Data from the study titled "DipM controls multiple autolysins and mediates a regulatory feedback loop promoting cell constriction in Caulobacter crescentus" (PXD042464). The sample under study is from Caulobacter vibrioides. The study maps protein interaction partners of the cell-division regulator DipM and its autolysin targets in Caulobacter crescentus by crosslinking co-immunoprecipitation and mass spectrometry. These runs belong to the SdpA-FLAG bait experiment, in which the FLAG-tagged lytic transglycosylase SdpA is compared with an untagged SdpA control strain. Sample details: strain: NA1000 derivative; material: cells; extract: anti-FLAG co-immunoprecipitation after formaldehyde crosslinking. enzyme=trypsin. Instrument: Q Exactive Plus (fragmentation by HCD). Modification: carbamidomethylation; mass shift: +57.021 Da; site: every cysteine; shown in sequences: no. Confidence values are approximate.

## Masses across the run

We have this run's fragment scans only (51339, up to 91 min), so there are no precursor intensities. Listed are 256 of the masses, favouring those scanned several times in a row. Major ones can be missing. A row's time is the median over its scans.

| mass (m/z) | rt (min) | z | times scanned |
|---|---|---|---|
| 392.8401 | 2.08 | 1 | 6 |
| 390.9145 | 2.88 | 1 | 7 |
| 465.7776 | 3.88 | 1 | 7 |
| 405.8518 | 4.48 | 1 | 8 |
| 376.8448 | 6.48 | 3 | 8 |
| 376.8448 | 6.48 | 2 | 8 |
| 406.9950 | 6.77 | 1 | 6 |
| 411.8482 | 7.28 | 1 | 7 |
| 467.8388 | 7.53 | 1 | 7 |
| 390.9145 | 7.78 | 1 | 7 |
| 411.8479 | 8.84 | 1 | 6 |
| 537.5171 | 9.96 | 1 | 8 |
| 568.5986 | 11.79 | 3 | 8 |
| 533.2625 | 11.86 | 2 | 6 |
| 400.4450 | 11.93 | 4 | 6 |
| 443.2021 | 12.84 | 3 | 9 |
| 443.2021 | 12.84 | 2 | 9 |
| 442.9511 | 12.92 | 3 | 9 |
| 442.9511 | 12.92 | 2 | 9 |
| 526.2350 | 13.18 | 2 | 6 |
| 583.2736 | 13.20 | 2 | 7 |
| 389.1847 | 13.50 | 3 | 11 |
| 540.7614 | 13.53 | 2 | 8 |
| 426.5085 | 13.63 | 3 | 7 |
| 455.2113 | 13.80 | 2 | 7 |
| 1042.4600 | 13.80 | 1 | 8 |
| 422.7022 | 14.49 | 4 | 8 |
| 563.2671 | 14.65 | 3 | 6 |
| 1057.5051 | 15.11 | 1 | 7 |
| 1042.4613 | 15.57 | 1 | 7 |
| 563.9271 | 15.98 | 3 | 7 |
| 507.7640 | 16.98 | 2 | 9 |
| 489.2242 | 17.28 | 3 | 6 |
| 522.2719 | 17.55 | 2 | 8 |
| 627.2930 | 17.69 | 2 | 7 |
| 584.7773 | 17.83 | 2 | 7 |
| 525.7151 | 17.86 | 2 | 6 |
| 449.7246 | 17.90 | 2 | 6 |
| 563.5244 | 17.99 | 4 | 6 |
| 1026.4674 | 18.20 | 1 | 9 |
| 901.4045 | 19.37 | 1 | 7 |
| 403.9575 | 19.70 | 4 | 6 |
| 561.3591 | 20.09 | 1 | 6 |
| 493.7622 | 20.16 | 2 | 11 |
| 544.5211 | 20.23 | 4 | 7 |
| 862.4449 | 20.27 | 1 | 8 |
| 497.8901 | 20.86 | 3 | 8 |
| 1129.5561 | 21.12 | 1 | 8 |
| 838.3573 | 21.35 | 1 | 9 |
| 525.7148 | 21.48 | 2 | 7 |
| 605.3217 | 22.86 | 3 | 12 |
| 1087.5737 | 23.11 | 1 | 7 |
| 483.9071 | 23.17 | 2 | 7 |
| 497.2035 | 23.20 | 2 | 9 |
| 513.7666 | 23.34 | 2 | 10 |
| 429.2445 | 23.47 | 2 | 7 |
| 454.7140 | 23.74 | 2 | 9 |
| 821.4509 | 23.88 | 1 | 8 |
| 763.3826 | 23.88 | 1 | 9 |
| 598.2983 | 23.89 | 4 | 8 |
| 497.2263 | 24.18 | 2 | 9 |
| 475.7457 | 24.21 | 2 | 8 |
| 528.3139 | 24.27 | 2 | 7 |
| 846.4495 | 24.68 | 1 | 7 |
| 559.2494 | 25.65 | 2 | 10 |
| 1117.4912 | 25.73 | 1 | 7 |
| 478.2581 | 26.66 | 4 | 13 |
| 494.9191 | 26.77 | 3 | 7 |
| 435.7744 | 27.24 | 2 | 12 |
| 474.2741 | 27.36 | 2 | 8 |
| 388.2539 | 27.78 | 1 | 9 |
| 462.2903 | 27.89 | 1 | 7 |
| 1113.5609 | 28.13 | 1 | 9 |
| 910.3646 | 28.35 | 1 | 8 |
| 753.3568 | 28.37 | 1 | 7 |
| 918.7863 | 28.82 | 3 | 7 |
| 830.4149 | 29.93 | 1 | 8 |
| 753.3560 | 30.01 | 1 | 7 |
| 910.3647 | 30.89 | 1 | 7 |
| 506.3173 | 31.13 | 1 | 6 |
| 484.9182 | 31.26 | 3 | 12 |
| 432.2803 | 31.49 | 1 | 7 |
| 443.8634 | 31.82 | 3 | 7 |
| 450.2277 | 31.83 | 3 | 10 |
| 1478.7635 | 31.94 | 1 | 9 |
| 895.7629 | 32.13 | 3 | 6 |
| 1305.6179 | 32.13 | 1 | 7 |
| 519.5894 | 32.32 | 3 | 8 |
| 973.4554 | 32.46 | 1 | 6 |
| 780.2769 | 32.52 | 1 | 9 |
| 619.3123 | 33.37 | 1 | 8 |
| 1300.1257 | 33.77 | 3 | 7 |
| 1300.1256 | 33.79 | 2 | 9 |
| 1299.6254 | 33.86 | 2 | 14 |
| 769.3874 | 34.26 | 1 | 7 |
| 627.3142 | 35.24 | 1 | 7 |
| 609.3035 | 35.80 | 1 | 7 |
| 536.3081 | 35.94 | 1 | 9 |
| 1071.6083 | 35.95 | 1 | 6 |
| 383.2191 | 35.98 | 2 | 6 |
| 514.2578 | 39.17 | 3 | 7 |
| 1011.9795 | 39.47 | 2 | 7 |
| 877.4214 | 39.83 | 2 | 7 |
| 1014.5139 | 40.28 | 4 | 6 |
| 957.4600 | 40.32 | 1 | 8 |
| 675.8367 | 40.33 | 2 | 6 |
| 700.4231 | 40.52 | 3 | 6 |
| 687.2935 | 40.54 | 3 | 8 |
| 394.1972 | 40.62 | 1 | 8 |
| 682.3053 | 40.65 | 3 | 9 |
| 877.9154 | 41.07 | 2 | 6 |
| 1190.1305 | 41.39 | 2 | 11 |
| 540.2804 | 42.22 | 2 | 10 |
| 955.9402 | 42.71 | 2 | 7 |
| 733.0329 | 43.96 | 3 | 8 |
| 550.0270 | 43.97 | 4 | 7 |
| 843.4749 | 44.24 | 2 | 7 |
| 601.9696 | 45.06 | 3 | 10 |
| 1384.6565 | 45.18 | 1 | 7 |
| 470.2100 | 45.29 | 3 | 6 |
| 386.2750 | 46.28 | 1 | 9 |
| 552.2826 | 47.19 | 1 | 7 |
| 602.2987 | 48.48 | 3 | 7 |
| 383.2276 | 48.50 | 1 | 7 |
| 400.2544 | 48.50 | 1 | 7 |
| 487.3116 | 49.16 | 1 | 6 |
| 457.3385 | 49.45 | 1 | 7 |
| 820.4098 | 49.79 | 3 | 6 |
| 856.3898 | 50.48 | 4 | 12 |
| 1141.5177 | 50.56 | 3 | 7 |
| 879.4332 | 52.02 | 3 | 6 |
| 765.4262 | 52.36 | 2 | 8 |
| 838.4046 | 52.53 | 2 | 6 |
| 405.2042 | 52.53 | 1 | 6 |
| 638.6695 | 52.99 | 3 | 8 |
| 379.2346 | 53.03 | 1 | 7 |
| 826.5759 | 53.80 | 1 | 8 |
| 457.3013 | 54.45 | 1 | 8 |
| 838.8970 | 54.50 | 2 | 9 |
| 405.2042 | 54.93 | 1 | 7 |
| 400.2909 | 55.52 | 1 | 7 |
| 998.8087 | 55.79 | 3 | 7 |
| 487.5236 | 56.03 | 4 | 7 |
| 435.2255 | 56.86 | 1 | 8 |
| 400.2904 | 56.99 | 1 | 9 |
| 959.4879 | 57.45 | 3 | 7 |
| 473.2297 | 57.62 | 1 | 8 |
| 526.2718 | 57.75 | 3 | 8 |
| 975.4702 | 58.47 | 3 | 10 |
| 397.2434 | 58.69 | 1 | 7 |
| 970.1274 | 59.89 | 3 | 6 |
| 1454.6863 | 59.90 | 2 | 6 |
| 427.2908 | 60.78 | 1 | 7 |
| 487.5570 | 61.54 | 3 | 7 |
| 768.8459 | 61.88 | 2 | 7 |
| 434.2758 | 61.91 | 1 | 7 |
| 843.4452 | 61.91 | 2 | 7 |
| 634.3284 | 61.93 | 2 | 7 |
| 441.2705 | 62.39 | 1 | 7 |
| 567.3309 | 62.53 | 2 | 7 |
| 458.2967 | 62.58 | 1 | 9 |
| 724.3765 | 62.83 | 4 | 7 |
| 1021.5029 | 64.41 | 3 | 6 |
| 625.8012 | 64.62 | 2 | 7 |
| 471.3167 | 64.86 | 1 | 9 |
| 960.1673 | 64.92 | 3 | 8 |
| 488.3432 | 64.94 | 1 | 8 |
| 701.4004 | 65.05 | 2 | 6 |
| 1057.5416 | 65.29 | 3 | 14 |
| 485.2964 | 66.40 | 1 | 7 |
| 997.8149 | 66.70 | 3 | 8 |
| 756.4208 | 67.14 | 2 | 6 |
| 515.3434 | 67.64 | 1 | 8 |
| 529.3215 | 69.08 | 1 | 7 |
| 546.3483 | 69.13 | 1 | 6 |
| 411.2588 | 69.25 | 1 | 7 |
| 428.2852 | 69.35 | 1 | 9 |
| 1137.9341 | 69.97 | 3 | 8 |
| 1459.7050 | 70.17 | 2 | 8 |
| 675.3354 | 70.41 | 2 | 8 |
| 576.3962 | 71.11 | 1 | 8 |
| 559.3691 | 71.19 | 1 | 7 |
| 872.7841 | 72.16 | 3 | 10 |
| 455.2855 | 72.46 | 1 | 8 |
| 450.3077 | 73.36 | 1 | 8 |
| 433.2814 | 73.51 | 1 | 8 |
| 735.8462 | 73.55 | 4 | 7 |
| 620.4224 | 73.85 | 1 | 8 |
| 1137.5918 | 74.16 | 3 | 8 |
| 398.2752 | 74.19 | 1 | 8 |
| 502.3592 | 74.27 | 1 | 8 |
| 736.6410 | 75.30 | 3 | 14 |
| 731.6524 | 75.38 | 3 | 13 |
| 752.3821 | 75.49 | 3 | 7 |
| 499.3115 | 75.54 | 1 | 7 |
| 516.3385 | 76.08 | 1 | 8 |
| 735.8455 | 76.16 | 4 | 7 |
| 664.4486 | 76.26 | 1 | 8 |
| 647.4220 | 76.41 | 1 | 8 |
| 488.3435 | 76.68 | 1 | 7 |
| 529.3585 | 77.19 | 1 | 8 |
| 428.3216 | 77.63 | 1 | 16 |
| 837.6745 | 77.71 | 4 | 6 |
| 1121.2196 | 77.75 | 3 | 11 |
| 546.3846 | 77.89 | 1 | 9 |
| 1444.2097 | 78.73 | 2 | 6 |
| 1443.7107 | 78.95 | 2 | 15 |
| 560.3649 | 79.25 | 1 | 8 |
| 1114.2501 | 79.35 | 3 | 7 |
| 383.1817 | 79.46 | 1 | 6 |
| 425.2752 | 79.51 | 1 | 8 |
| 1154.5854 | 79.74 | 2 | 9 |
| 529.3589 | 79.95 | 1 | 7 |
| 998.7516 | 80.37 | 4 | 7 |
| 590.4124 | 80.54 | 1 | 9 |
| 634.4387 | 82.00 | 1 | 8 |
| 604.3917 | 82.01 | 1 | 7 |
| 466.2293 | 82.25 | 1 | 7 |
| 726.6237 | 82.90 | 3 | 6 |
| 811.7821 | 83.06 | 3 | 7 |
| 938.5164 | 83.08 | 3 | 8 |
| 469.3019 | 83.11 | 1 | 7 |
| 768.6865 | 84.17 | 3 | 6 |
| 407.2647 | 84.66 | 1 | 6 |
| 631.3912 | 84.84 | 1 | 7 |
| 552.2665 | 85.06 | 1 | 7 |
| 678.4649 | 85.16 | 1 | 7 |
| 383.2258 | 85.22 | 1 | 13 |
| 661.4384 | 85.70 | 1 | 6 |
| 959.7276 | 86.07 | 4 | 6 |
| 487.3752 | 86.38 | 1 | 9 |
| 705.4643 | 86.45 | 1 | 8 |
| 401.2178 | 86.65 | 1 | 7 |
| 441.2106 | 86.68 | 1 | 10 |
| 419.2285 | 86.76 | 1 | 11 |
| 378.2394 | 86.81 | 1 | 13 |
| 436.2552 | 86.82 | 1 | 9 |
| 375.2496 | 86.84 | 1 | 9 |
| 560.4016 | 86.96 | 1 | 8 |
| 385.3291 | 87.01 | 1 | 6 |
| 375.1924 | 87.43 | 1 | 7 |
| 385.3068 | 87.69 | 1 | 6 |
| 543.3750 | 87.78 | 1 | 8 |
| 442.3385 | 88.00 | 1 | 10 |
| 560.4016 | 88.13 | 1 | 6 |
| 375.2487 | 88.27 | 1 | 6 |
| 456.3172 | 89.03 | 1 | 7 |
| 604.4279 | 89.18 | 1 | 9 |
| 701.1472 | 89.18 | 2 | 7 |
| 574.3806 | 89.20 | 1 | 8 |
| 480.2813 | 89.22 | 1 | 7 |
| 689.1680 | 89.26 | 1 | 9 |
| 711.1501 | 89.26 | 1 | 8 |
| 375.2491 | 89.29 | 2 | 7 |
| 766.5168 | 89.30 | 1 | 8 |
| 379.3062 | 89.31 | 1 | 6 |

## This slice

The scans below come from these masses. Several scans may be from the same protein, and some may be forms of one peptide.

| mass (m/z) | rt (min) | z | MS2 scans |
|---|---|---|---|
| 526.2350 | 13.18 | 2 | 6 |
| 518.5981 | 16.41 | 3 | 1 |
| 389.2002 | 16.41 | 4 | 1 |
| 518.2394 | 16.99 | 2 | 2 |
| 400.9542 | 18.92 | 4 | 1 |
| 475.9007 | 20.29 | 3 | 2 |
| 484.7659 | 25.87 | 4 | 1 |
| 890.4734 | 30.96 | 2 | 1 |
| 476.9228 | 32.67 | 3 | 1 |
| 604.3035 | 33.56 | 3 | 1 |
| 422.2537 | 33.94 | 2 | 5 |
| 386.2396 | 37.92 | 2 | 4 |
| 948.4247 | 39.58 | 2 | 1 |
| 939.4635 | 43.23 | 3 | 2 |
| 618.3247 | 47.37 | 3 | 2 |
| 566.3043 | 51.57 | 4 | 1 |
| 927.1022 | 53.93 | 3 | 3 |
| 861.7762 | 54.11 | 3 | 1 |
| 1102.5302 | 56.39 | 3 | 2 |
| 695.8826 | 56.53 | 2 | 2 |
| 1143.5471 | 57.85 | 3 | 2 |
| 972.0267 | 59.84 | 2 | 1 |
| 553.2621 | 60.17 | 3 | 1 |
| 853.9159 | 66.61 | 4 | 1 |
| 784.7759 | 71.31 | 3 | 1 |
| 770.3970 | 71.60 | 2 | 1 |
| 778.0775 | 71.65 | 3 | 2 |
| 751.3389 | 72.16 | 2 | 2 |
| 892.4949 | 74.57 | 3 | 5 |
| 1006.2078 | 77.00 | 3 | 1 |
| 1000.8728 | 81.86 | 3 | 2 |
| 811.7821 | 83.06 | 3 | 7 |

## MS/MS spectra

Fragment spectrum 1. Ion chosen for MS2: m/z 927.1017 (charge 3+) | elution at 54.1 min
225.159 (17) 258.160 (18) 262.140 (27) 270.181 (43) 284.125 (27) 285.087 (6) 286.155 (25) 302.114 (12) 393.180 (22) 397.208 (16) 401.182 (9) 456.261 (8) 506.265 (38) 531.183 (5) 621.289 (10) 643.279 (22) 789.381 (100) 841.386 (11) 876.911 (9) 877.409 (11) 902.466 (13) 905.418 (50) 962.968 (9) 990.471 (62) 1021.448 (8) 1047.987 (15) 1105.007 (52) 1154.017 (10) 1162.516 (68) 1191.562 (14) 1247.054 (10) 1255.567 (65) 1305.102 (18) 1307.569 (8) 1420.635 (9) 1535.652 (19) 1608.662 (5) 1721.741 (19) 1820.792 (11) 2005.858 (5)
Ions assigned:
mz,ion
262.14,y2+ +DK
393.18,y3+ +M
506.27,y4+ +L
621.29,y5+ +D
789.38,y7+ +PA
902.47,y8+ +I
841.39,y14++
876.91,y15++ +A
905.42,y16++ +G
990.47,y18++ +GL
1047.99,y19++ +D
1105.01,y20++ +N
1162.52,y21++ +D
1255.57,y22++ +W
1305.10,y23++ +V
270.18,b3+ +AVV
456.26,b4+ +W
1154.02,y21-NH3++
1247.05,y22-NH3++
258.16,int VW-CO
284.13,int PAD
286.16,int VW
302.11,int WD
397.21,int IPAD
401.18,int VWD
531.18,int WDND
643.28,int PADLMD
877.41,y15++ M+1
Putative IDs:
1. AVVWDNDGLGASYRDEEIPADLMDK: 99%
Protein: Elongation factor G (fusA, B8H414)

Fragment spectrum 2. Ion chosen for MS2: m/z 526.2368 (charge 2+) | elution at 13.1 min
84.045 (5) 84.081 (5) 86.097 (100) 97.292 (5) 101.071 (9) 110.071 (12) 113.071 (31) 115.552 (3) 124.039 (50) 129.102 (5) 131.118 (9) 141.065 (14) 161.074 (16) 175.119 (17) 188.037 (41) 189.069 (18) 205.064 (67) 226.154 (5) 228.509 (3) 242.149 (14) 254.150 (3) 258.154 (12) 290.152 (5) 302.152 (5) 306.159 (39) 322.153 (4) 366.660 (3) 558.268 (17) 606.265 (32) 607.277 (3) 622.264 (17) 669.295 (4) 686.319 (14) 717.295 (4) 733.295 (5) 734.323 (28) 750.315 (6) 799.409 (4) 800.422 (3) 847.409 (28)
Ions assigned:
mz,ion
175.12,y1+ +R
306.16,y2+ +M
606.27,y5+ +GQD
734.32,y6+ +Q
847.41,y7+ +I
205.06,b2+ +GM[Oxidation]
717.30,y6-NH3+
141.07,b2-CH4SO+
254.15,b3-CH4SO+
290.15,a3+
242.15,int IQ
84.05,Imm-Q-NH3
86.10,Imm-L/I
101.07,Imm-Q
Putative IDs:
1. GM[Oxidation]IQGQDMR: 99%
Protein: Elongation factor G (fusA, B8H414)

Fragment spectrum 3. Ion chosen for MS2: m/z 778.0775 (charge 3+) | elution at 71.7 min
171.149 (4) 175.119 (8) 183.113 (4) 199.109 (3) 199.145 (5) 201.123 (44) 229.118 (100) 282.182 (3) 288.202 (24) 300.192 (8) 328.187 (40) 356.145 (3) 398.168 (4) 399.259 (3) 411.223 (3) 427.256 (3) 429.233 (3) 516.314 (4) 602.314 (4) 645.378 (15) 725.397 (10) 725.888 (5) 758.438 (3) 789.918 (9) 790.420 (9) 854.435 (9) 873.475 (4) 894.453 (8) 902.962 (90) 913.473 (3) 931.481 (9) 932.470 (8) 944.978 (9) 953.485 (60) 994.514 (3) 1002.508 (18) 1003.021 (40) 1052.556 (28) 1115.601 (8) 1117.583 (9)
Ions assigned:
mz,ion
175.12,y1+ +R
645.38,y5+
725.40,y13++
789.92,y14++ +E
854.44,y15++ +E
902.96,y16++ +P
953.49,y17++ +T
1003.02,y18++ +V
1052.56,y19++ +V
229.12,b2+ +VE
328.19,b3+ +V
427.26,b4+ +V
894.45,y16-NH3++
944.98,y17-NH3++
994.51,y18-NH3++
201.12,a2+
300.19,a3+
399.26,a4+
171.15,int VV-CO
199.11,int TP
199.15,int VV
356.15,int PEE
429.23,int EVVT
790.42,y14++ M+1
Putative IDs:
1. VEVVTPEEYLGSVIGDLNSRR: 90%
Protein: Elongation factor G (fusA, B8H414)

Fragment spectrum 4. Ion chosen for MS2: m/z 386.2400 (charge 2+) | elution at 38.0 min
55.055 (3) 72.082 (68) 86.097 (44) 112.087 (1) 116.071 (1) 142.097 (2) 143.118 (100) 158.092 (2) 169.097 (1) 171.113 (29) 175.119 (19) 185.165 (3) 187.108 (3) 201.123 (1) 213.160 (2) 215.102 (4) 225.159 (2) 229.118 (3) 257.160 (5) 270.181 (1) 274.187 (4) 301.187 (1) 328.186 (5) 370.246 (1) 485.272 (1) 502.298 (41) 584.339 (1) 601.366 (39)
Ions assigned:
mz,ion
175.12,y1+ +R
274.19,y2+ +V
502.30,y4+ +DL
601.37,y5+ +V
301.19,y5++
171.11,b2+ +GL
270.18,b3+ +V
158.09,y1-NH3+
257.16,y2-NH3+
370.25,y3-NH3+
485.27,y4-NH3+
584.34,y5-NH3+
143.12,a2+
185.17,int LV-CO
187.11,int VD-CO
201.12,int DL-CO
213.16,int LV
215.10,int VD
229.12,int DL
328.19,int LVD
72.08,Imm-V
86.10,Imm-L/I
112.09,Imm-R-NH3
Putative IDs:
1. GLVDLVR: 98%
Protein: Elongation factor G (fusA, B8H414)

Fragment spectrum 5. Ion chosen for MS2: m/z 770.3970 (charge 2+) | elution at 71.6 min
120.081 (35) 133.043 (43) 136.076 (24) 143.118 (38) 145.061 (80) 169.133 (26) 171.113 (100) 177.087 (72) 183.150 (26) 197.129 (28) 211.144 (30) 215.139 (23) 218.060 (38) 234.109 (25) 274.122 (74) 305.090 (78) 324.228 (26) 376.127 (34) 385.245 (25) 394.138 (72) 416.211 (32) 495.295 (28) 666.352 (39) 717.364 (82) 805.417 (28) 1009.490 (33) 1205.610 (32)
Ions assigned:
mz,ion
177.09,y2+ +SA
234.11,y3+ +G
394.14,y4+ +C
717.36,y7+ +PIL
171.11,b2+ +AV
385.25,b4+ +LT
376.13,y4-H2O+
1009.49,y9-H2O+
495.30,b6-H2O+
805.42,b8-H2O+
143.12,a2+
145.06,int GS
183.15,int PI-CO
197.13,int LT-H2O
211.14,int PI
215.14,int LT
218.06,int CG
274.12,int LC
305.09,int CGS
324.23,int PIL
120.08,Imm-F
133.04,Imm-C(cam)
136.08,Imm-Y
Putative IDs:
1. AVLTGAFYPILCGSA: 90%
Protein: Elongation factor G (fusA, B8H414)

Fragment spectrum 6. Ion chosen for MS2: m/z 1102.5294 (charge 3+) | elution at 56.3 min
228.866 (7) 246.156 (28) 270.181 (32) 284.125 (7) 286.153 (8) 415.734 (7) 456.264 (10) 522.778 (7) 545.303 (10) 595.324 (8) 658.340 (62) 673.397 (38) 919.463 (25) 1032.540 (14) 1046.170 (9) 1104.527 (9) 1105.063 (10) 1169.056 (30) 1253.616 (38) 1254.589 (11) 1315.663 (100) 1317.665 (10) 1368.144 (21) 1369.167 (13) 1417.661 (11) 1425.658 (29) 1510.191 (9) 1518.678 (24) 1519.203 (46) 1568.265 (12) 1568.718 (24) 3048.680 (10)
Against scan 1, the neutral mass is about 526.28 Da heavier. Shared peaks include that scan's b3+ and b4+. Moved by the same mass, divided by the ion's charge: that scan's y3+ to 919.46 (y8+ here), y4+ to 1032.54 (y9+ here), y7+ to 1315.66 (y12+ here), y14++ to 1104.53 (y19++ here), y18++ to 1253.62 (y23++ here).
Ions assigned:
mz,ion
246.16,y2+ +AR
545.30,y5+ +AVE
673.40,y6+ +K
919.46,y8+ +MD
1032.54,y9+ +L
1315.66,y12+ +PAD
658.34,y12++
1104.53,y19++
1253.62,y23++
1368.14,y25++ +ND
1425.66,y26++ +D
1518.68,y27++ +W
270.18,b3+ +AVV
456.26,b4+ +W
1510.19,y27-NH3++
284.13,int PAD
286.15,int VW
Putative IDs:
1. AVVWDNDGLGASYRDEEIPADLMDKAVEAR: 90%
Protein: Elongation factor G (fusA, B8H414)

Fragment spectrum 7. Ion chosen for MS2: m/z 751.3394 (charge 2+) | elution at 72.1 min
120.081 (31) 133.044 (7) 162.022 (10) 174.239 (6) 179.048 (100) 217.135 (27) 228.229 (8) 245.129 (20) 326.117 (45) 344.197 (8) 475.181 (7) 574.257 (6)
Ions assigned:
mz,ion
179.05,y1+ +C
326.12,y2+ +F
245.13,b2+ +IM
475.18,b4+ +DD
217.14,a2+
344.20,int PFV
120.08,Imm-F
133.04,Imm-C(cam)
Putative IDs:
1. IMDDPFVGSLTFC: 90%
Protein: Elongation factor G (fusA, B8H414)

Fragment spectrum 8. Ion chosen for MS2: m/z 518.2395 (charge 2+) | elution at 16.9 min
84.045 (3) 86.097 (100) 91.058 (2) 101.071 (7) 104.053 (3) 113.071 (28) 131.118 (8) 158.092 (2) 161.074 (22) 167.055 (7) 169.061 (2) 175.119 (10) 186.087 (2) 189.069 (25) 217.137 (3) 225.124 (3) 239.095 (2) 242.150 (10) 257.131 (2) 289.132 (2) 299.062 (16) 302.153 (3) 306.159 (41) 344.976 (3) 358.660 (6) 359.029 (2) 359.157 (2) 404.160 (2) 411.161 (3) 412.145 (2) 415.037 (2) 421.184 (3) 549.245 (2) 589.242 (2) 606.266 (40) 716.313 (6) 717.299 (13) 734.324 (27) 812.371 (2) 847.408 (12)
Against scan 2, this peptide measures about 15.99 Da lighter. Recurring here: that scan's y1+, y2+, y5+, y6+ and y7+. Moved by the same mass: scan 2's b2+ to 189.07.
Ions assigned:
mz,ion
175.12,y1+ +R
306.16,y2+ +M
421.18,y3+ +D
549.25,y4+ +Q
606.27,y5+ +G
734.32,y6+ +Q
847.41,y7+ +I
189.07,b2+ +GM
302.15,b3+ +I
158.09,y1-NH3+
289.13,y2-NH3+
404.16,y3-NH3+
589.24,y5-NH3+
716.31,y6-H2O+
717.30,y6-NH3+
358.66,y6-H2O++
161.07,a2+
186.09,int QG
242.15,int IQ
84.05,Imm-Q-NH3
86.10,Imm-L/I
101.07,Imm-Q
104.05,Imm-M
Putative IDs:
1. GMIQGQDMR: 99%
Protein: Elongation factor G (fusA, B8H414)

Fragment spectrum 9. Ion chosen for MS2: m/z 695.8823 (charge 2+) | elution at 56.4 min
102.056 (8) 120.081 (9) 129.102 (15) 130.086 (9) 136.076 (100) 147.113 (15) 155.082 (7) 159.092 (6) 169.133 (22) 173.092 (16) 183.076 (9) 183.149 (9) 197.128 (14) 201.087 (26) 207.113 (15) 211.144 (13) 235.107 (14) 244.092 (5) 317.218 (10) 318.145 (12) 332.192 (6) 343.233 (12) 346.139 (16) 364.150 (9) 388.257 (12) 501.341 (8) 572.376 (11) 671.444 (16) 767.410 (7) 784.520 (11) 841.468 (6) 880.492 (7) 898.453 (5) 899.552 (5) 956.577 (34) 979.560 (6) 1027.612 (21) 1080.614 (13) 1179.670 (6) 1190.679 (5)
Ions assigned:
mz,ion
147.11,y1+ +K
317.22,y3+ +GL
388.26,y4+ +A
501.34,y5+ +L
572.38,y6+ +A
671.44,y7+ +V
899.55,y9+ +DI
956.58,y10+ +G
1027.61,y11+ +A
1190.68,y12+ +Y
201.09,b2+ +EA
364.15,b3+ +Y
129.10,y1-H2O+
130.09,y1-NH3+
183.08,b2-H2O+
346.14,b3-H2O+
102.06,a1+
173.09,a2+
207.11,int AY-CO
235.11,int AY
244.09,int AGD
136.08,Imm-Y
Putative IDs:
1. EAYAGDIVALAGLK: 99%
Protein: Elongation factor G (fusA, B8H414)

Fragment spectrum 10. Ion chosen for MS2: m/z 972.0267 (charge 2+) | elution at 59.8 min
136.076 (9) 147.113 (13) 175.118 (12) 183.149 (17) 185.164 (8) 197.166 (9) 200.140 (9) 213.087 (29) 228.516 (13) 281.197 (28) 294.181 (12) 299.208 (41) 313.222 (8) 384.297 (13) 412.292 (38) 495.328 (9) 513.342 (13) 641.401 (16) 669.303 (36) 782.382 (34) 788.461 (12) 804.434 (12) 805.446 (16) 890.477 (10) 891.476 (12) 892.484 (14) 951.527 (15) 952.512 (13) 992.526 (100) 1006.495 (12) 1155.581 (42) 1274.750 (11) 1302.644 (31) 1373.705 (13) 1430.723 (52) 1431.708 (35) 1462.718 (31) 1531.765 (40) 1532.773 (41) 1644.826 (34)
Ions assigned:
mz,ion
147.11,y1+ +K
294.18,y2+ +F
669.30,y6+
782.38,y7+ +L
992.53,y9+ +PI
1155.58,y10+ +Y
1302.64,y11+ +F
1373.71,y12+ +A
1430.72,y13+ +G
1531.77,y14+ +T
1644.83,y15+ +L
200.14,b2+ +KA
299.21,b3+ +V
412.29,b4+ +L
513.34,b5+ +T
641.40,b7+ +GA
788.46,b8+ +F
951.53,b9+ +Y
1274.75,b12+ +PIL
281.20,b3-H2O+
495.33,b5-H2O+
890.48,b17-NH3++
384.30,a4+
136.08,Imm-Y
1532.77,y14+ M+1
Putative IDs:
1. KAVLTGAFYPILCGSAFK: 99%
Protein: Elongation factor G (fusA, B8H414)

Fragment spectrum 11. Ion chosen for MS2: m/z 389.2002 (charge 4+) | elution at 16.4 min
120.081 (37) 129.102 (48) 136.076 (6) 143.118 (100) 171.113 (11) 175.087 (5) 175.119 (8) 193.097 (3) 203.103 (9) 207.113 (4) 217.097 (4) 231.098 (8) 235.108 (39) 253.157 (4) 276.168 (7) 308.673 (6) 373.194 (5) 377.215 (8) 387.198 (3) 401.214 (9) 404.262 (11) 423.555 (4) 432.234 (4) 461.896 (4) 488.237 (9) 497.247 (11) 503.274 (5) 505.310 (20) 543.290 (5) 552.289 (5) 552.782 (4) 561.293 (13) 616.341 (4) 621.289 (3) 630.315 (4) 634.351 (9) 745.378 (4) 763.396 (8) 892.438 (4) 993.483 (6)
Ions assigned:
mz,ion
404.26,y3+ +TRK
505.31,y4+ +T
253.16,y4++
634.35,y5+ +E
763.40,y6+ +E
892.44,y7+ +E
993.48,y8+ +T
497.25,y8++
423.56,y10+++ +FK
461.90,y11+++ +D
171.11,b2+ +GI
129.10,y1-H2O+
616.34,y5-H2O+
308.67,y5-H2O++
745.38,y6-H2O+
373.19,y6-H2O++
488.24,y8-H2O++
552.29,y9-H2O++
552.78,y9-NH3++
543.29,b5-H2O+
387.20,b7-H2O++
143.12,a2+
203.10,int TT
231.10,int TE
276.17,int FK
377.22,int FKT
120.08,Imm-F
Putative IDs:
1. GIDFKTEEETTRK: 99%
Protein: Elongation factor G (fusA, B8H414)

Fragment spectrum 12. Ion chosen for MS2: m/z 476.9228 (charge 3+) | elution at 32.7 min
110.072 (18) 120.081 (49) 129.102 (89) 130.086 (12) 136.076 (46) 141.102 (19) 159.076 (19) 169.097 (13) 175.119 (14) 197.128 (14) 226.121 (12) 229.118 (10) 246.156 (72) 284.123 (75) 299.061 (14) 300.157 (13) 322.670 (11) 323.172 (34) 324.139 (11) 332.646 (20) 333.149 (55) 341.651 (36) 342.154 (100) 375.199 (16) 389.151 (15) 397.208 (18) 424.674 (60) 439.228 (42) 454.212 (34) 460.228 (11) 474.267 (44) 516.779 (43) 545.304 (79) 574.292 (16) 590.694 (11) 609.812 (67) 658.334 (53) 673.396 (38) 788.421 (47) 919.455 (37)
Compared with scan 6, this peptide measures about 1876.82 Da lighter. The peaks in common include that scan's y2+, y5+, y6+, y8+ and y12++.
Ions assigned:
mz,ion
175.12,y1+ +R
246.16,y2+ +A
375.20,y3+ +E
474.27,y4+ +V
545.30,y5+ +A
673.40,y6+ +K
788.42,y7+ +D
919.46,y8+ +M
516.78,y9++ +L
574.29,y10++ +D
609.81,y11++ +A
658.33,y12++ +P
439.23,y12+++
397.21,b4+
141.10,int PA-CO
169.10,int PA
229.12,int DL
284.12,int PAD
300.16,int ADL
Putative IDs:
1. IPADLMDKAVEAR: 99%
Protein: Elongation factor G (fusA, B8H414)

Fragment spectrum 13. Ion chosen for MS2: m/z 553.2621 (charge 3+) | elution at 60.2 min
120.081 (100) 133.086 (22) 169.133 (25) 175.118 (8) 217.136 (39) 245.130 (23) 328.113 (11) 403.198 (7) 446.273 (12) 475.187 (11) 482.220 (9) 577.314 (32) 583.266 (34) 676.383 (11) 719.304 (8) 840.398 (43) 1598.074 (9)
Relative to scan 7, this peptide measures about 156.10 Da heavier. The peaks in common include that scan's b2+ and b4+. Shifted by that mass: that scan's y2+ to 482.22 (y3+ here).
Ions assigned:
mz,ion
175.12,y1+ +R
482.22,y3+ +FC
583.27,y4+ +T
840.40,y7+ +GSL
245.13,b2+ +IM
475.19,b4+ +DD
719.30,b6+ +PF
217.14,a2+
328.11,int DDP
120.08,Imm-F
Putative IDs:
1. IMDDPFVGSLTFCR: 99%
Protein: Elongation factor G (fusA, B8H414)

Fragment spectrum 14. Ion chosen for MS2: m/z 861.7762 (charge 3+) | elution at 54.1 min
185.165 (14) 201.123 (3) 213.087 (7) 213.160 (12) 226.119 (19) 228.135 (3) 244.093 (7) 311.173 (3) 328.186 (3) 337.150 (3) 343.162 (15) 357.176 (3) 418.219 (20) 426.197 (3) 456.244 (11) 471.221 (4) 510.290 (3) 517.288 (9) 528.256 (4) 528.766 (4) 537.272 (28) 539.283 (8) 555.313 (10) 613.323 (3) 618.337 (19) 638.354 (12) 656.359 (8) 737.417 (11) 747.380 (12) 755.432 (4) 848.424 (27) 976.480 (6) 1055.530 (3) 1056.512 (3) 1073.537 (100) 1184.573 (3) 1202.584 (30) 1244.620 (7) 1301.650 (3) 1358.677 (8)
Ions assigned: none
Putative IDs: none found

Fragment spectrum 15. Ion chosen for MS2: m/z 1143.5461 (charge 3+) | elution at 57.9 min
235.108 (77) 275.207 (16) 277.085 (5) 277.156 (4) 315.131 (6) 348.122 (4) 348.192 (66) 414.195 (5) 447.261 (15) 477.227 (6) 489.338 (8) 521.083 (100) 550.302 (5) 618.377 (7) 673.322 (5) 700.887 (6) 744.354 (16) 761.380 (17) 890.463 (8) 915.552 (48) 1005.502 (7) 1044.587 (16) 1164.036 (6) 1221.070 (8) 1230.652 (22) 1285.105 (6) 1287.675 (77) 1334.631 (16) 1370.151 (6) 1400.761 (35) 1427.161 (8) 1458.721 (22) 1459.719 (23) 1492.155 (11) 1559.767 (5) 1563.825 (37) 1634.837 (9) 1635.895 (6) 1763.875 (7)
Ions assigned:
mz,ion
275.21,y2+ +KK
489.34,y4+ +TI
618.38,y5+ +E
915.55,y8+ +PSI
1044.59,y9+ +E
1230.65,y11+ +GE
1287.68,y12+ +G
1400.76,y13+ +L
700.89,y13++
1563.83,y14+ +Y
1634.84,y15+ +A
1763.88,y16+ +E
1164.04,y21++
1285.11,y23++ +EL
1334.63,y24++ +V
1370.15,y25++ +A
1427.16,y26++ +N
235.11,b2+ +AY
348.19,b3+ +L
447.26,b4+ +V
761.38,b7+ +ENA
673.32,b6-NH3+
744.35,b7-NH3+
277.09,int M[Oxidation]E
277.16,int YL
315.13,int ENA
348.12,int AM[Oxidation]E
414.20,int VENA
Putative IDs:
1. AYLVENAVELDDDAM[Oxidation]EAYLGGEEPSIETIKK: 99%
Protein: Elongation factor G (fusA, B8H414)

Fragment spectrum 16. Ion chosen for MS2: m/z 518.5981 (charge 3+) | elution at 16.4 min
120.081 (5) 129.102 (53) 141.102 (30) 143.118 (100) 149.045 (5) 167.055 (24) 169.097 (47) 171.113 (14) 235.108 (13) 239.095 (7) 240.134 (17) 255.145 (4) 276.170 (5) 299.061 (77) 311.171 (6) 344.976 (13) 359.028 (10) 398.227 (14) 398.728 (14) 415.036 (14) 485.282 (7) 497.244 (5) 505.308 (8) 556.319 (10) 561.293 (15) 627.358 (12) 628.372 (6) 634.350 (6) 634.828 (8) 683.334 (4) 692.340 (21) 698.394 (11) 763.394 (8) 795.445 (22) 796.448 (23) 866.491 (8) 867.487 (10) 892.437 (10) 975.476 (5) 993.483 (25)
The same neutral mass as scan 11, at another charge and at about the same time. Recurring here: that scan's b2+, y4+, y5+, y6+, y7+, y8+ and y8++.
Ions assigned:
mz,ion
505.31,y4+
634.35,y5+ +E
763.39,y6+ +E
892.44,y7+ +E
993.48,y8+ +T
497.24,y8++
634.83,y10++ +FK
692.34,y11++ +D
171.11,b2+ +GI
129.10,y1-H2O+
975.48,y8-H2O+
683.33,y11-H2O++
143.12,a2+
120.08,Imm-F
Putative IDs:
1. GIDFKTEEETTRK: 99%
Protein: Elongation factor G (fusA, B8H414)

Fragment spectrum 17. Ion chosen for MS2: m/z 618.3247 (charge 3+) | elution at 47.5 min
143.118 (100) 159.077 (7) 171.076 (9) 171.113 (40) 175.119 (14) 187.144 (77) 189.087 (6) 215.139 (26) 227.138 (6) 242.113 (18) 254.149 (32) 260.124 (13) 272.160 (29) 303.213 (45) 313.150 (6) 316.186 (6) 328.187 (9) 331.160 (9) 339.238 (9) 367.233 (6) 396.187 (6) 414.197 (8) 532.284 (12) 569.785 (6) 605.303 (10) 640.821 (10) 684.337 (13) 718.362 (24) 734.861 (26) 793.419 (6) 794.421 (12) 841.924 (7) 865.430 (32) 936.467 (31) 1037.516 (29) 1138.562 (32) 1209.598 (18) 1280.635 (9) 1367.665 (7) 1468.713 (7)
Ions assigned:
mz,ion
175.12,y1+ +R
303.21,y2+ +K
532.28,y4+ +ND
718.36,y5+ +W
865.43,y6+ +F
936.47,y7+ +A
1037.52,y8+ +T
1138.56,y9+ +T
569.79,y9++
1209.60,y10+ +A
605.30,y10++
1280.64,y11+ +A
640.82,y11++
1367.67,y12+ +S
684.34,y12++
1468.71,y13+ +T
734.86,y13++
841.92,y15++ +TI
171.11,b2+ +GI
272.16,b3+ +T
254.15,b3-H2O+
367.23,b4-H2O+
143.12,a2+
159.08,int SA
171.08,int TS-H2O
187.14,int IT-CO
189.09,int TS
215.14,int IT
242.11,int TSA-H2O
260.12,int TSA
316.19,int TIT
331.16,int TSAA
Putative IDs:
1. GITITSAATTAFWNDKR: 99%
Protein: Elongation factor G (fusA, B8H414)

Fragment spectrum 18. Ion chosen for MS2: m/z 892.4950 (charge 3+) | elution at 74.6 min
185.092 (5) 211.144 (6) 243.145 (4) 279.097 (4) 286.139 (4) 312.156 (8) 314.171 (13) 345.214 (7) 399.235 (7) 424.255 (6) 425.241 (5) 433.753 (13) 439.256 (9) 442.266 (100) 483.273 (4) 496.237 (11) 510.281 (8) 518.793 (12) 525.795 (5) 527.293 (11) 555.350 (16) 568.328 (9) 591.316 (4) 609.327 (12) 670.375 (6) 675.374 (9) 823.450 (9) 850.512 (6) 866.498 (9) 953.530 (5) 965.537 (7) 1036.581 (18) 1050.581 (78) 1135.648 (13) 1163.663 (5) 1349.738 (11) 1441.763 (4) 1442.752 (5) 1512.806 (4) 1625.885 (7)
Ions assigned:
mz,ion
345.21,y3+ +PTK
442.27,y4+ +P
555.35,y5+ +I
670.38,y6+ +D
866.50,y8+ +PV
433.75,y8++
953.53,y9+ +S
1050.58,y10+ +P
525.80,y10++
1163.66,y11+ +L
1441.76,y13+ +DY
243.15,b2+ +NK
399.24,b4+ +GV
527.29,b5+ +Q
850.51,b8+ +PLL
965.54,b9+ +D
483.27,b9++
1036.58,b10+ +A
518.79,b10++
1135.65,b11+ +V
568.33,b11++
1349.74,b13+ +VD
675.37,b13++
1512.81,b14+ +Y
1625.89,b15+ +L
424.26,y4-H2O+
425.24,y4-NH3+
510.28,b10-NH3++
185.09,int PS
211.14,int PL
279.10,int DY
286.14,int DAV
312.16,int PVD
314.17,int VVD
439.26,int PLLD
496.24,int PSPVD
609.33,int PSPVDI
Putative IDs:
1. NKGVQPLLDAVVDYLPSPVDIPPTK: 99%
Protein: Elongation factor G (fusA, B8H414)

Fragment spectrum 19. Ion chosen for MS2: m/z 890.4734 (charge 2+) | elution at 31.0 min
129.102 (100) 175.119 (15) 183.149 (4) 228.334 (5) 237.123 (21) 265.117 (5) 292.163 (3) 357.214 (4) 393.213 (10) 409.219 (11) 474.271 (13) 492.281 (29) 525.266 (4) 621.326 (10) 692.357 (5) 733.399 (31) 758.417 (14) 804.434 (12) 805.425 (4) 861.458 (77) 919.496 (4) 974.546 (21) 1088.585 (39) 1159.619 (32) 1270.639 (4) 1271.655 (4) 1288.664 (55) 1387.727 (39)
Ions assigned:
mz,ion
175.12,y1+ +R
409.22,y3+ +AY
733.40,y6+ +PQV
804.43,y7+ +A
861.46,y8+ +G
974.55,y9+ +I
1088.59,y10+ +N
1159.62,y11+ +A
1288.66,y12+ +E
1387.73,y13+ +V
758.42,y14++ +K
265.12,b2+ +TY
393.21,b3+ +K
492.28,b4+ +V
621.33,b5+ +E
692.36,b6+ +A
919.50,b8+ +NI
474.27,b4-H2O+
237.12,a2+
292.16,int YK
357.21,int KVE
Putative IDs:
1. TYKVEANIGAPQVAYR: 99%
Protein: Elongation factor G (fusA, B8H414)

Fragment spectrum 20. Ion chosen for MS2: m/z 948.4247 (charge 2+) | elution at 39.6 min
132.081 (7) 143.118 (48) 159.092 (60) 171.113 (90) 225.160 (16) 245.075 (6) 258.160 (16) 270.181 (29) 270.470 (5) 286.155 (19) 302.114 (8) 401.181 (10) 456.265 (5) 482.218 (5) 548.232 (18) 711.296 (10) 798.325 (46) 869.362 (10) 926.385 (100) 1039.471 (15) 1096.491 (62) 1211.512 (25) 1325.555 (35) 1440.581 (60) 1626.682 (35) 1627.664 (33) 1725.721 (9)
Ions assigned:
mz,ion
548.23,y4+
711.30,y5+ +Y
798.33,y6+ +S
869.36,y7+ +A
926.39,y8+ +G
1039.47,y9+ +L
1096.49,y10+ +G
1211.51,y11+ +D
1325.56,y12+ +N
1440.58,y13+ +D
1626.68,y14+ +W
1725.72,y15+ +V
171.11,b2+ +AV
270.18,b3+ +V
456.27,b4+ +W
143.12,a2+
245.08,int DE
258.16,int VW-CO
286.16,int VW
302.11,int WD
401.18,int VWD
159.09,Imm-W
Putative IDs:
1. AVVWDNDGLGASYRDEE: 99%
Protein: Elongation factor G (fusA, B8H414)

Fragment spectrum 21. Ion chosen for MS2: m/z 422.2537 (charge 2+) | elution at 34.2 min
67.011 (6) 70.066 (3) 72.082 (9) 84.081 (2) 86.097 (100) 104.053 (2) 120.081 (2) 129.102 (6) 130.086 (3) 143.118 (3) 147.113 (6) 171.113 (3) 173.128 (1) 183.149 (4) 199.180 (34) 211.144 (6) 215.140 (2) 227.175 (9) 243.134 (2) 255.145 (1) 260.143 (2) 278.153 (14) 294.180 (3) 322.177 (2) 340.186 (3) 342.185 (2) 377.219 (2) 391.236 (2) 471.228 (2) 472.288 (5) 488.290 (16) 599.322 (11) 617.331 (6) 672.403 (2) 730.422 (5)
Ions assigned:
mz,ion
147.11,y1+ +K
278.15,y2+ +M
391.24,y3+ +I
488.29,y4+ +P
617.33,y5+ +E
730.42,y6+ +L
227.18,b2+ +LL
129.10,y1-H2O+
130.09,y1-NH3+
260.14,y2-H2O+
599.32,y5-H2O+
199.18,a2+
183.15,int PI-CO
211.14,int PI
215.14,int LE-CO
243.13,int LE
322.18,int LEP-H2O
340.19,int LEP
342.19,int PIM
471.23,int EPIM
70.07,Imm-P
84.08,Imm-K-NH3
86.10,Imm-L/I
104.05,Imm-M
Putative IDs:
1. LLEPIMK: 99%
Protein: Elongation factor G (fusA, B8H414)

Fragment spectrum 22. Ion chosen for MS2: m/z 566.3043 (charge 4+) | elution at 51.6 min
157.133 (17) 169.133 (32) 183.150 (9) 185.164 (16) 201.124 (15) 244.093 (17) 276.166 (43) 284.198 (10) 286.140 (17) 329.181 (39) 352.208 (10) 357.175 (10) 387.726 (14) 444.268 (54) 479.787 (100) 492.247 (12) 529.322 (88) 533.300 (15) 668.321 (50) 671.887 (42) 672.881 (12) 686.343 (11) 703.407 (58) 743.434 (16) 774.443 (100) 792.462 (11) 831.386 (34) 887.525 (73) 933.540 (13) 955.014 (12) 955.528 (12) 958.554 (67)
Ions assigned:
mz,ion
276.17,y2+ +TR
533.30,y4+ +KE
703.41,y6+ +GL
352.21,y6++
774.44,y7+ +A
387.73,y7++
887.53,y8+ +L
444.27,y8++
958.55,y9+ +A
479.79,y9++
529.32,y10++ +V
671.89,y13++ +GDI
686.34,b6+
668.32,b6-H2O+
831.39,b7-H2O+
244.09,int AGD
284.20,int IVA
286.14,int GDI
329.18,int KEA
357.18,int AGDI
492.25,int KEAY
Putative IDs:
1. EDIKEAYAGDIVALAGLKETR: 90%
Protein: Elongation factor G (fusA, B8H414)

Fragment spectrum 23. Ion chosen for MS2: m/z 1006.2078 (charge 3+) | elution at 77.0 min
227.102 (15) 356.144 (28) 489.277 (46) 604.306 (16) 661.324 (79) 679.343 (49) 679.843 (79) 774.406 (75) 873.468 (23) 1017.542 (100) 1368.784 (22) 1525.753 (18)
Ions assigned:
mz,ion
489.28,y4+
604.31,y5+ +D
661.32,y6+ +G
774.41,y7+ +I
873.47,y8+ +V
1017.54,y10+ +GS
1368.78,b12+
227.10,int EP
356.14,int PEE
Putative IDs:
1. LLEPIM[Oxidation]KVEVVTPEEYLGSVIGDLNSR: 90%
Protein: Elongation factor G (fusA, B8H414)

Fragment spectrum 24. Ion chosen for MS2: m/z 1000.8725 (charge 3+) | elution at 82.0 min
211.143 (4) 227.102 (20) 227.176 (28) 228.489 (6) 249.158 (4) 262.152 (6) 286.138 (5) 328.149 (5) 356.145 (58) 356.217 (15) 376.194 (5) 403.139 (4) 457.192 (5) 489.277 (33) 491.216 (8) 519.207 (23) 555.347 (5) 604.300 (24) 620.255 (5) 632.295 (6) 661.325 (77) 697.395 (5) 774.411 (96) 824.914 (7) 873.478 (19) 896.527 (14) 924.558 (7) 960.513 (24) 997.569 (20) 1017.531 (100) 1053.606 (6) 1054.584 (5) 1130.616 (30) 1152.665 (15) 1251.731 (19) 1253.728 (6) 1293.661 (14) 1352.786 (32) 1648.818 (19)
Relative to scan 23, this peptide measures about 16.01 Da lighter. The peaks in common include scan 23's y4+, y5+, y6+, y7+, y8+ and y10+. Moved by the same mass: that scan's b12+ to 1352.79.
Ions assigned:
mz,ion
262.15,y2+ +SR
376.19,y3+ +N
489.28,y4+ +L
604.30,y5+ +D
661.33,y6+ +G
774.41,y7+ +I
873.48,y8+ +V
960.51,y9+ +S
1017.53,y10+ +G
1130.62,y11+ +L
1293.66,y12+ +Y
1648.82,y15+ +PEE
824.91,y15++
227.18,b2+ +LL
356.22,b3+ +E
697.40,b6+ +PIM
924.56,b8+ +KV
1053.61,b9+ +E
1152.67,b10+ +V
1251.73,b11+ +V
1352.79,b12+ +T
211.14,int PI
227.10,int EP
286.14,int IGD
328.15,int TPE
356.15,int PEE
457.19,int TPEE
519.21,int PEEY
632.30,int PEEYL
Putative IDs:
1. LLEPIMKVEVVTPEEYLGSVIGDLNSR: 99%
Protein: Elongation factor G (fusA, B8H414)

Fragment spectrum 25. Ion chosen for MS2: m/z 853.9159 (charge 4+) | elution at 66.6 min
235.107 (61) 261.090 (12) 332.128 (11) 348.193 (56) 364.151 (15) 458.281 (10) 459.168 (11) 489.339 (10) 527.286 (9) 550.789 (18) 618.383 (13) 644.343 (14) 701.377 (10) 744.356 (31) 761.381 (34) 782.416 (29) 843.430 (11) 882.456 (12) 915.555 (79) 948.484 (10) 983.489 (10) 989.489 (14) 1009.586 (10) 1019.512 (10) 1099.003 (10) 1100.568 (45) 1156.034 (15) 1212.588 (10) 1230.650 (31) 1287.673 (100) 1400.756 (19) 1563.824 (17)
Against scan 15, the neutral mass is about 15.98 Da lighter. Shared peaks include that scan's b7+, y4+, y5+, y8+, y11+, y12+, y13+ and y14+. Shifted by that mass, divided by the ion's charge: that scan's y21++ to 1156.03.
Ions assigned:
mz,ion
489.34,y4+
618.38,y5+ +E
915.56,y8+ +PSI
458.28,y8++
1230.65,y11+ +GEE
1287.67,y12+ +G
644.34,y12++
1400.76,y13+ +L
1563.82,y14+ +Y
782.42,y14++
882.46,y16++ +EA
983.49,y18++ +AM
1156.03,y21++ +DDD
1212.59,y22++ +L
235.11,b2+ +AY
348.19,b3+ +L
761.38,b7+
989.49,b9+ +VE
744.36,b7-NH3+
843.43,b8-NH3+
261.09,int ME
332.13,int AME
364.15,int EAY
459.17,int LDDD
Putative IDs:
1. AYLVENAVELDDDAMEAYLGGEEPSIETIKK: 90%
Protein: Elongation factor G (fusA, B8H414)

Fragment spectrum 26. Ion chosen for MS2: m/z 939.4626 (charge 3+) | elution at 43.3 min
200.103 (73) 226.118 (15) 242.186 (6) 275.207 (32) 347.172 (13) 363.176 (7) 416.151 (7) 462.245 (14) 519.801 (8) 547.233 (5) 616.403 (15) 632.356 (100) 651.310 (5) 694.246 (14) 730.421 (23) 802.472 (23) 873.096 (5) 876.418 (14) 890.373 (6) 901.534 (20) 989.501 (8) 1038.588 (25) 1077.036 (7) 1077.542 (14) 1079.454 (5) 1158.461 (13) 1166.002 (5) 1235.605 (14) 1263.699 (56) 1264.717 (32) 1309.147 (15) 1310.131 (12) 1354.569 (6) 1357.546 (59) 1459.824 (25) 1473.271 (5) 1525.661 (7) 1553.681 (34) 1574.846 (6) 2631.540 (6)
Ions assigned:
mz,ion
275.21,y2+ +KK
616.40,y5+ +EVI
802.47,y7+ +AD
901.53,y8+ +V
1038.59,y9+ +H
519.80,y9++
1263.70,y11+ +PQ
632.36,y11++
1459.82,y13+ +PV
730.42,y13++
1574.85,y14+ +D
1077.04,y18++
1235.61,y21++ +SMV
1309.15,y22++ +F
873.10,y22+++
200.10,b2+ +AQ
347.17,b3+ +F
1079.45,b9+
1357.55,b11+ +YD
1553.68,b13+ +PV
547.23,b5-H2O+
226.12,int PQ
242.19,int IK
363.18,int PQH
462.25,int VPQH
1077.54,y18++ M+1
Putative IDs:
1. AQFSMVYDHYDPVPQHVADEVIKK: 99%
Protein: Elongation factor G (fusA, B8H414)

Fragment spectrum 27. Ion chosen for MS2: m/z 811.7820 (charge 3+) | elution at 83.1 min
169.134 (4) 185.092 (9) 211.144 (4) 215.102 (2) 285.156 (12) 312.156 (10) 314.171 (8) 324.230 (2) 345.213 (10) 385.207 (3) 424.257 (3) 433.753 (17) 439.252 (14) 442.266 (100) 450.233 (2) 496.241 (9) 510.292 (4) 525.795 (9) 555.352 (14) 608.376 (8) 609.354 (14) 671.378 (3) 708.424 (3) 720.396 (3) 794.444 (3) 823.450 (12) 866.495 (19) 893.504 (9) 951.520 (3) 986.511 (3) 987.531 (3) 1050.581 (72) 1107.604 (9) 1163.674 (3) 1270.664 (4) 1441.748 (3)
Against scan 18, this peptide measures about 242.14 Da lighter. Recurring here: that scan's y4+, y5+, y8+, y8++, y10+, y10++, y11+ and y13+. Shifted by that mass: scan 18's b5+ to 285.16 (b3+ here), b8+ to 608.38 (b6+ here), b10+ to 794.44 (b8+ here), b11+ to 893.50 (b9+ here), b13+ to 1107.60 (b11+ here).
Ions assigned:
mz,ion
345.21,y3+ +PTK
442.27,y4+ +P
555.35,y5+ +I
866.50,y8+ +PVD
433.75,y8++
1050.58,y10+ +PS
525.80,y10++
1163.67,y11+ +L
1441.75,y13+ +DY
285.16,b3+ +GVQ
608.38,b6+ +PLL
794.44,b8+ +DA
893.50,b9+ +V
1107.60,b11+ +VD
1270.66,b12+ +Y
424.26,y4-H2O+
185.09,int PS
211.14,int PL
215.10,int VD
312.16,int PVD
314.17,int VVD
324.23,int PLL
385.21,int DAVV
439.25,int PLLD
496.24,int PSPVD
510.29,int PLLDA
Putative IDs:
1. GVQPLLDAVVDYLPSPVDIPPTK: 99%
Protein: Elongation factor G (fusA, B8H414)

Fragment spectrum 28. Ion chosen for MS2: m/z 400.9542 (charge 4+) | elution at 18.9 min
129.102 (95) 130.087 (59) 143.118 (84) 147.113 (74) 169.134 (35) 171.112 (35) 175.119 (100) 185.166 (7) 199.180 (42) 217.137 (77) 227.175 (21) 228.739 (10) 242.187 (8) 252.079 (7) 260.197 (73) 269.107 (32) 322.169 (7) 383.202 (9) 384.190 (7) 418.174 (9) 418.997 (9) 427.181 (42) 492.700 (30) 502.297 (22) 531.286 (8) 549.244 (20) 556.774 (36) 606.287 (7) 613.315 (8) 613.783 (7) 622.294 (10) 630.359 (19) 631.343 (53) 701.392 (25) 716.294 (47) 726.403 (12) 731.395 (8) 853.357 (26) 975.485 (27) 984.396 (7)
Ions assigned:
mz,ion
147.11,y1+ +K
260.20,y2+ +I
975.49,y8+
556.77,y9++ +H
622.29,y10++ +M
129.10,y1-H2O+
130.09,y1-NH3+
242.19,y2-H2O+
217.14,a2+
Putative IDs:
1. MLLMHSNNREDIK: 99%
Protein: Elongation factor G (fusA, B8H414)

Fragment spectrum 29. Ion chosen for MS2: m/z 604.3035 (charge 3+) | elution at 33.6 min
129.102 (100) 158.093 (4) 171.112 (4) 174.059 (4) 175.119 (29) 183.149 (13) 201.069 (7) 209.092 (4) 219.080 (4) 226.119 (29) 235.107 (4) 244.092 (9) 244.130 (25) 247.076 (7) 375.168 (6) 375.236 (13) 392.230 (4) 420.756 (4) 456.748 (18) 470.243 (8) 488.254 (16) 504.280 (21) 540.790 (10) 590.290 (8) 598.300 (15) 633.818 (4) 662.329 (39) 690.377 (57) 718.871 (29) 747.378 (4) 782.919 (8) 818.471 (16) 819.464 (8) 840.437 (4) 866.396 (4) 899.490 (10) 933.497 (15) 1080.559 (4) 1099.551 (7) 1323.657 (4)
Ions assigned:
mz,ion
175.12,y1+ +R
375.24,y3+ +SI
504.28,y4+ +E
690.38,y6+ +SV
818.47,y7+ +K
933.50,y8+ +D
1080.56,y9+ +F
540.79,y9++
598.30,y10++ +D
633.82,y11++ +A
1323.66,y12+ +G
662.33,y12++
718.87,y13++ +I
782.92,y14++ +K
840.44,y15++ +D
247.08,b2+ +MD
375.17,b3+ +K
488.25,b4+ +I
158.09,y1-NH3+
244.13,y4-NH3++
470.24,b4-H2O+
219.08,a2+
171.11,int IG
244.09,int GAD
Putative IDs:
1. MDKIGADFDKSVESIR: 99%
Protein: Elongation factor G (fusA, B8H414)

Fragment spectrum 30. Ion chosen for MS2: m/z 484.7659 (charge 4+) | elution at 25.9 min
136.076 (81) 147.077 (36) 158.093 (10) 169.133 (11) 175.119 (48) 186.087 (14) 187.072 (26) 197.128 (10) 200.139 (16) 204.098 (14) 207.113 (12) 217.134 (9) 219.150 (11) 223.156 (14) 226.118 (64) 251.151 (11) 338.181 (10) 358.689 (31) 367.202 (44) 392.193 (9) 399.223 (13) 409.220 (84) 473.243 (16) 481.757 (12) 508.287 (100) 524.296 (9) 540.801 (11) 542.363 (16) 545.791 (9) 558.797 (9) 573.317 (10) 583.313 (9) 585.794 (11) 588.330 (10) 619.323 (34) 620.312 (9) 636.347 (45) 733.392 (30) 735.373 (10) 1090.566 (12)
Against scan 19, this peptide measures about 156.10 Da heavier. The peaks in common include that scan's y1+, y3+ and y6+.
Ions assigned:
mz,ion
175.12,y1+ +R
338.18,y2+ +Y
409.22,y3+ +A
508.29,y4+ +V
636.35,y5+ +Q
733.39,y6+ +P
367.20,y6++
481.76,b8++
158.09,y1-NH3+
392.19,y3-NH3+
619.32,y5-NH3+
358.69,y6-NH3++
473.24,b8-NH3++
186.09,int AN
226.12,int PQ
136.08,Imm-Y
Putative IDs:
1. RTYKVEANIGAPQVAYR: 90%
Protein: Elongation factor G (fusA, B8H414)

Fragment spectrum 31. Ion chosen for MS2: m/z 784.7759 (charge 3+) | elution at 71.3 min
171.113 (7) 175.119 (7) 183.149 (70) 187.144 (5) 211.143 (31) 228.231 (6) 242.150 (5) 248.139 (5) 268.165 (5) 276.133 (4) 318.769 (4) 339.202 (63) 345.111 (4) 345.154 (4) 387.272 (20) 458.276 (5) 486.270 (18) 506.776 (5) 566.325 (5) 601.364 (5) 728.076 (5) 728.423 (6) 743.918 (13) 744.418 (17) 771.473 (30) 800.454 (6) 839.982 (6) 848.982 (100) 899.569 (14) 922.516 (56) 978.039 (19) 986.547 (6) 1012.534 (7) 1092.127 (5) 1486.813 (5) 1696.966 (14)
Ions assigned:
mz,ion
175.12,y1+ +R
387.27,y3+ +LV
601.36,y5+ +VD
771.47,y7+ +GL
899.57,y8+ +K
1486.81,y14+
743.92,y14++
800.45,y15++ +I
1696.97,y16+ +P
848.98,y16++
922.52,y17++ +F
986.55,y18++ +Q
728.08,y20+++ +PI
171.11,b2+ +AV
268.17,b3+ +P
839.98,y16-H2O++
978.04,y18-NH3++
183.15,int PI-CO
211.14,int PI
242.15,int IQ
248.14,int QF-CO
276.13,int QF
339.20,int PIQ
486.27,int PIQF
744.42,y14++ M+1
Putative IDs:
1. AVPIQFPIGSESNLKGLVDLVR: 90%
Protein: Elongation factor G (fusA, B8H414)

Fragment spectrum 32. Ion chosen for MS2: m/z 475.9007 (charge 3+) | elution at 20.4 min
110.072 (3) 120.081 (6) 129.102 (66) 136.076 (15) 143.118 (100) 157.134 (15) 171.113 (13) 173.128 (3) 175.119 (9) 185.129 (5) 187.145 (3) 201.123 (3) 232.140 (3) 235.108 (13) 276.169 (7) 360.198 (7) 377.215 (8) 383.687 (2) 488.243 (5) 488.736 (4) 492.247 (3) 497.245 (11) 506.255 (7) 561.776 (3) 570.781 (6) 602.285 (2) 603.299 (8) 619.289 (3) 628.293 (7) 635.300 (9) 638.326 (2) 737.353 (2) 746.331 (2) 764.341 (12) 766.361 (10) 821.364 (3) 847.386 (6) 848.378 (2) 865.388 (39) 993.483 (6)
Against scan 11, the neutral mass is about 128.09 Da lighter. The peaks in common include scan 11's b2+. Shifted by that mass: that scan's y3+ to 276.17 (y2+ here), y4+ to 377.22 (y3+ here), y5+ to 506.26 (y4+ here), y6+ to 635.30 (y5+ here), y7+ to 764.34 (y6+ here).
Ions assigned:
mz,ion
175.12,y1+ +R
276.17,y2+ +T
377.22,y3+ +T
506.26,y4+ +E
635.30,y5+ +E
764.34,y6+ +E
865.39,y7+ +T
993.48,y8+ +K
497.25,y8++
570.78,y9++ +F
628.29,y10++ +D
171.11,b2+ +GI
488.24,y4-H2O+
746.33,y6-H2O+
847.39,y7-H2O+
488.74,y8-NH3++
561.78,y9-H2O++
619.29,y10-H2O++
143.12,a2+
492.25,int DFKT
120.08,Imm-F
Putative IDs:
1. GIDFKTEEETTR: 99%
Protein: Elongation factor G (fusA, B8H414)

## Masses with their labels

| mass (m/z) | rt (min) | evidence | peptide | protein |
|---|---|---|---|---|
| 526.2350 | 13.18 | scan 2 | GM[Oxidation]IQGQDMR | fusA |
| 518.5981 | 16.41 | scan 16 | GIDFKTEEETTRK | fusA |
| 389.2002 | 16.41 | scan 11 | GIDFKTEEETTRK | fusA |
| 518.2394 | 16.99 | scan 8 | GMIQGQDMR | fusA |
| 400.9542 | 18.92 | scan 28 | MLLMHSNNREDIK | fusA |
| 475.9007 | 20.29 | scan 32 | GIDFKTEEETTR | fusA |
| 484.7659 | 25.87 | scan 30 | RTYKVEANIGAPQVAYR | fusA |
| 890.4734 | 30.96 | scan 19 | TYKVEANIGAPQVAYR | fusA |
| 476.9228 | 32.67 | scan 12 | IPADLMDKAVEAR | fusA |
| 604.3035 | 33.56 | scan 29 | MDKIGADFDKSVESIR | fusA |
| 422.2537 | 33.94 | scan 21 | LLEPIMK | fusA |
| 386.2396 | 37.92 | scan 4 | GLVDLVR | fusA |
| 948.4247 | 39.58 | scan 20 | AVVWDNDGLGASYRDEE | fusA |
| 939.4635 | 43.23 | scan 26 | AQFSMVYDHYDPVPQHVADEVIKK | fusA |
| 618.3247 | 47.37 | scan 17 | GITITSAATTAFWNDKR | fusA |
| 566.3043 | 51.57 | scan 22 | EDIKEAYAGDIVALAGLKETR | fusA |
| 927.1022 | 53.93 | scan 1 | AVVWDNDGLGASYRDEEIPADLMDK | fusA |
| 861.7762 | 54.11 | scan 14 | not assigned | - |
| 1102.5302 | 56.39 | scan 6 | AVVWDNDGLGASYRDEEIPADLMDKAVEAR | fusA |
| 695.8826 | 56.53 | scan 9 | EAYAGDIVALAGLK | fusA |
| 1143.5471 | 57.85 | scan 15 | AYLVENAVELDDDAM[Oxidation]EAYLGGEEPSIETIKK | fusA |
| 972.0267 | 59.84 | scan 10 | KAVLTGAFYPILCGSAFK | fusA |
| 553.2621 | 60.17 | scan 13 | IMDDPFVGSLTFCR | fusA |
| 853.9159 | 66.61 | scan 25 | AYLVENAVELDDDAMEAYLGGEEPSIETIKK | fusA |
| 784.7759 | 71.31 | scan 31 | AVPIQFPIGSESNLKGLVDLVR | fusA |
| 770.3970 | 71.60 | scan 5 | AVLTGAFYPILCGSA | fusA |
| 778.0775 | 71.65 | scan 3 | VEVVTPEEYLGSVIGDLNSRR | fusA |
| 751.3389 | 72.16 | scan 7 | IMDDPFVGSLTFC | fusA |
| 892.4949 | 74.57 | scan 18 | NKGVQPLLDAVVDYLPSPVDIPPTK | fusA |
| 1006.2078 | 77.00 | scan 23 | LLEPIM[Oxidation]KVEVVTPEEYLGSVIGDLNSR | fusA |
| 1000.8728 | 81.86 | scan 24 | LLEPIMKVEVVTPEEYLGSVIGDLNSR | fusA |
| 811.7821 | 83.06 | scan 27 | GVQPLLDAVVDYLPSPVDIPPTK | fusA |

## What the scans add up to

- Scans 1, 2, 3, 4, 5, 6, 7, 8, 9, 10, 11, 12, 13, 15, 16, 17, 18, 19, 20, 21, 22, 23, 24, 25, 26, 27, 28, 29, 30, 31 and 32: 27 peptides of Elongation factor G (fusA, B8H414). These scans cover residues 60-76, 137-152, 159-180, 183-243, 247-302, 316-329, 355-384, 468-484, 601-637 and 667-690 of its 692 residues.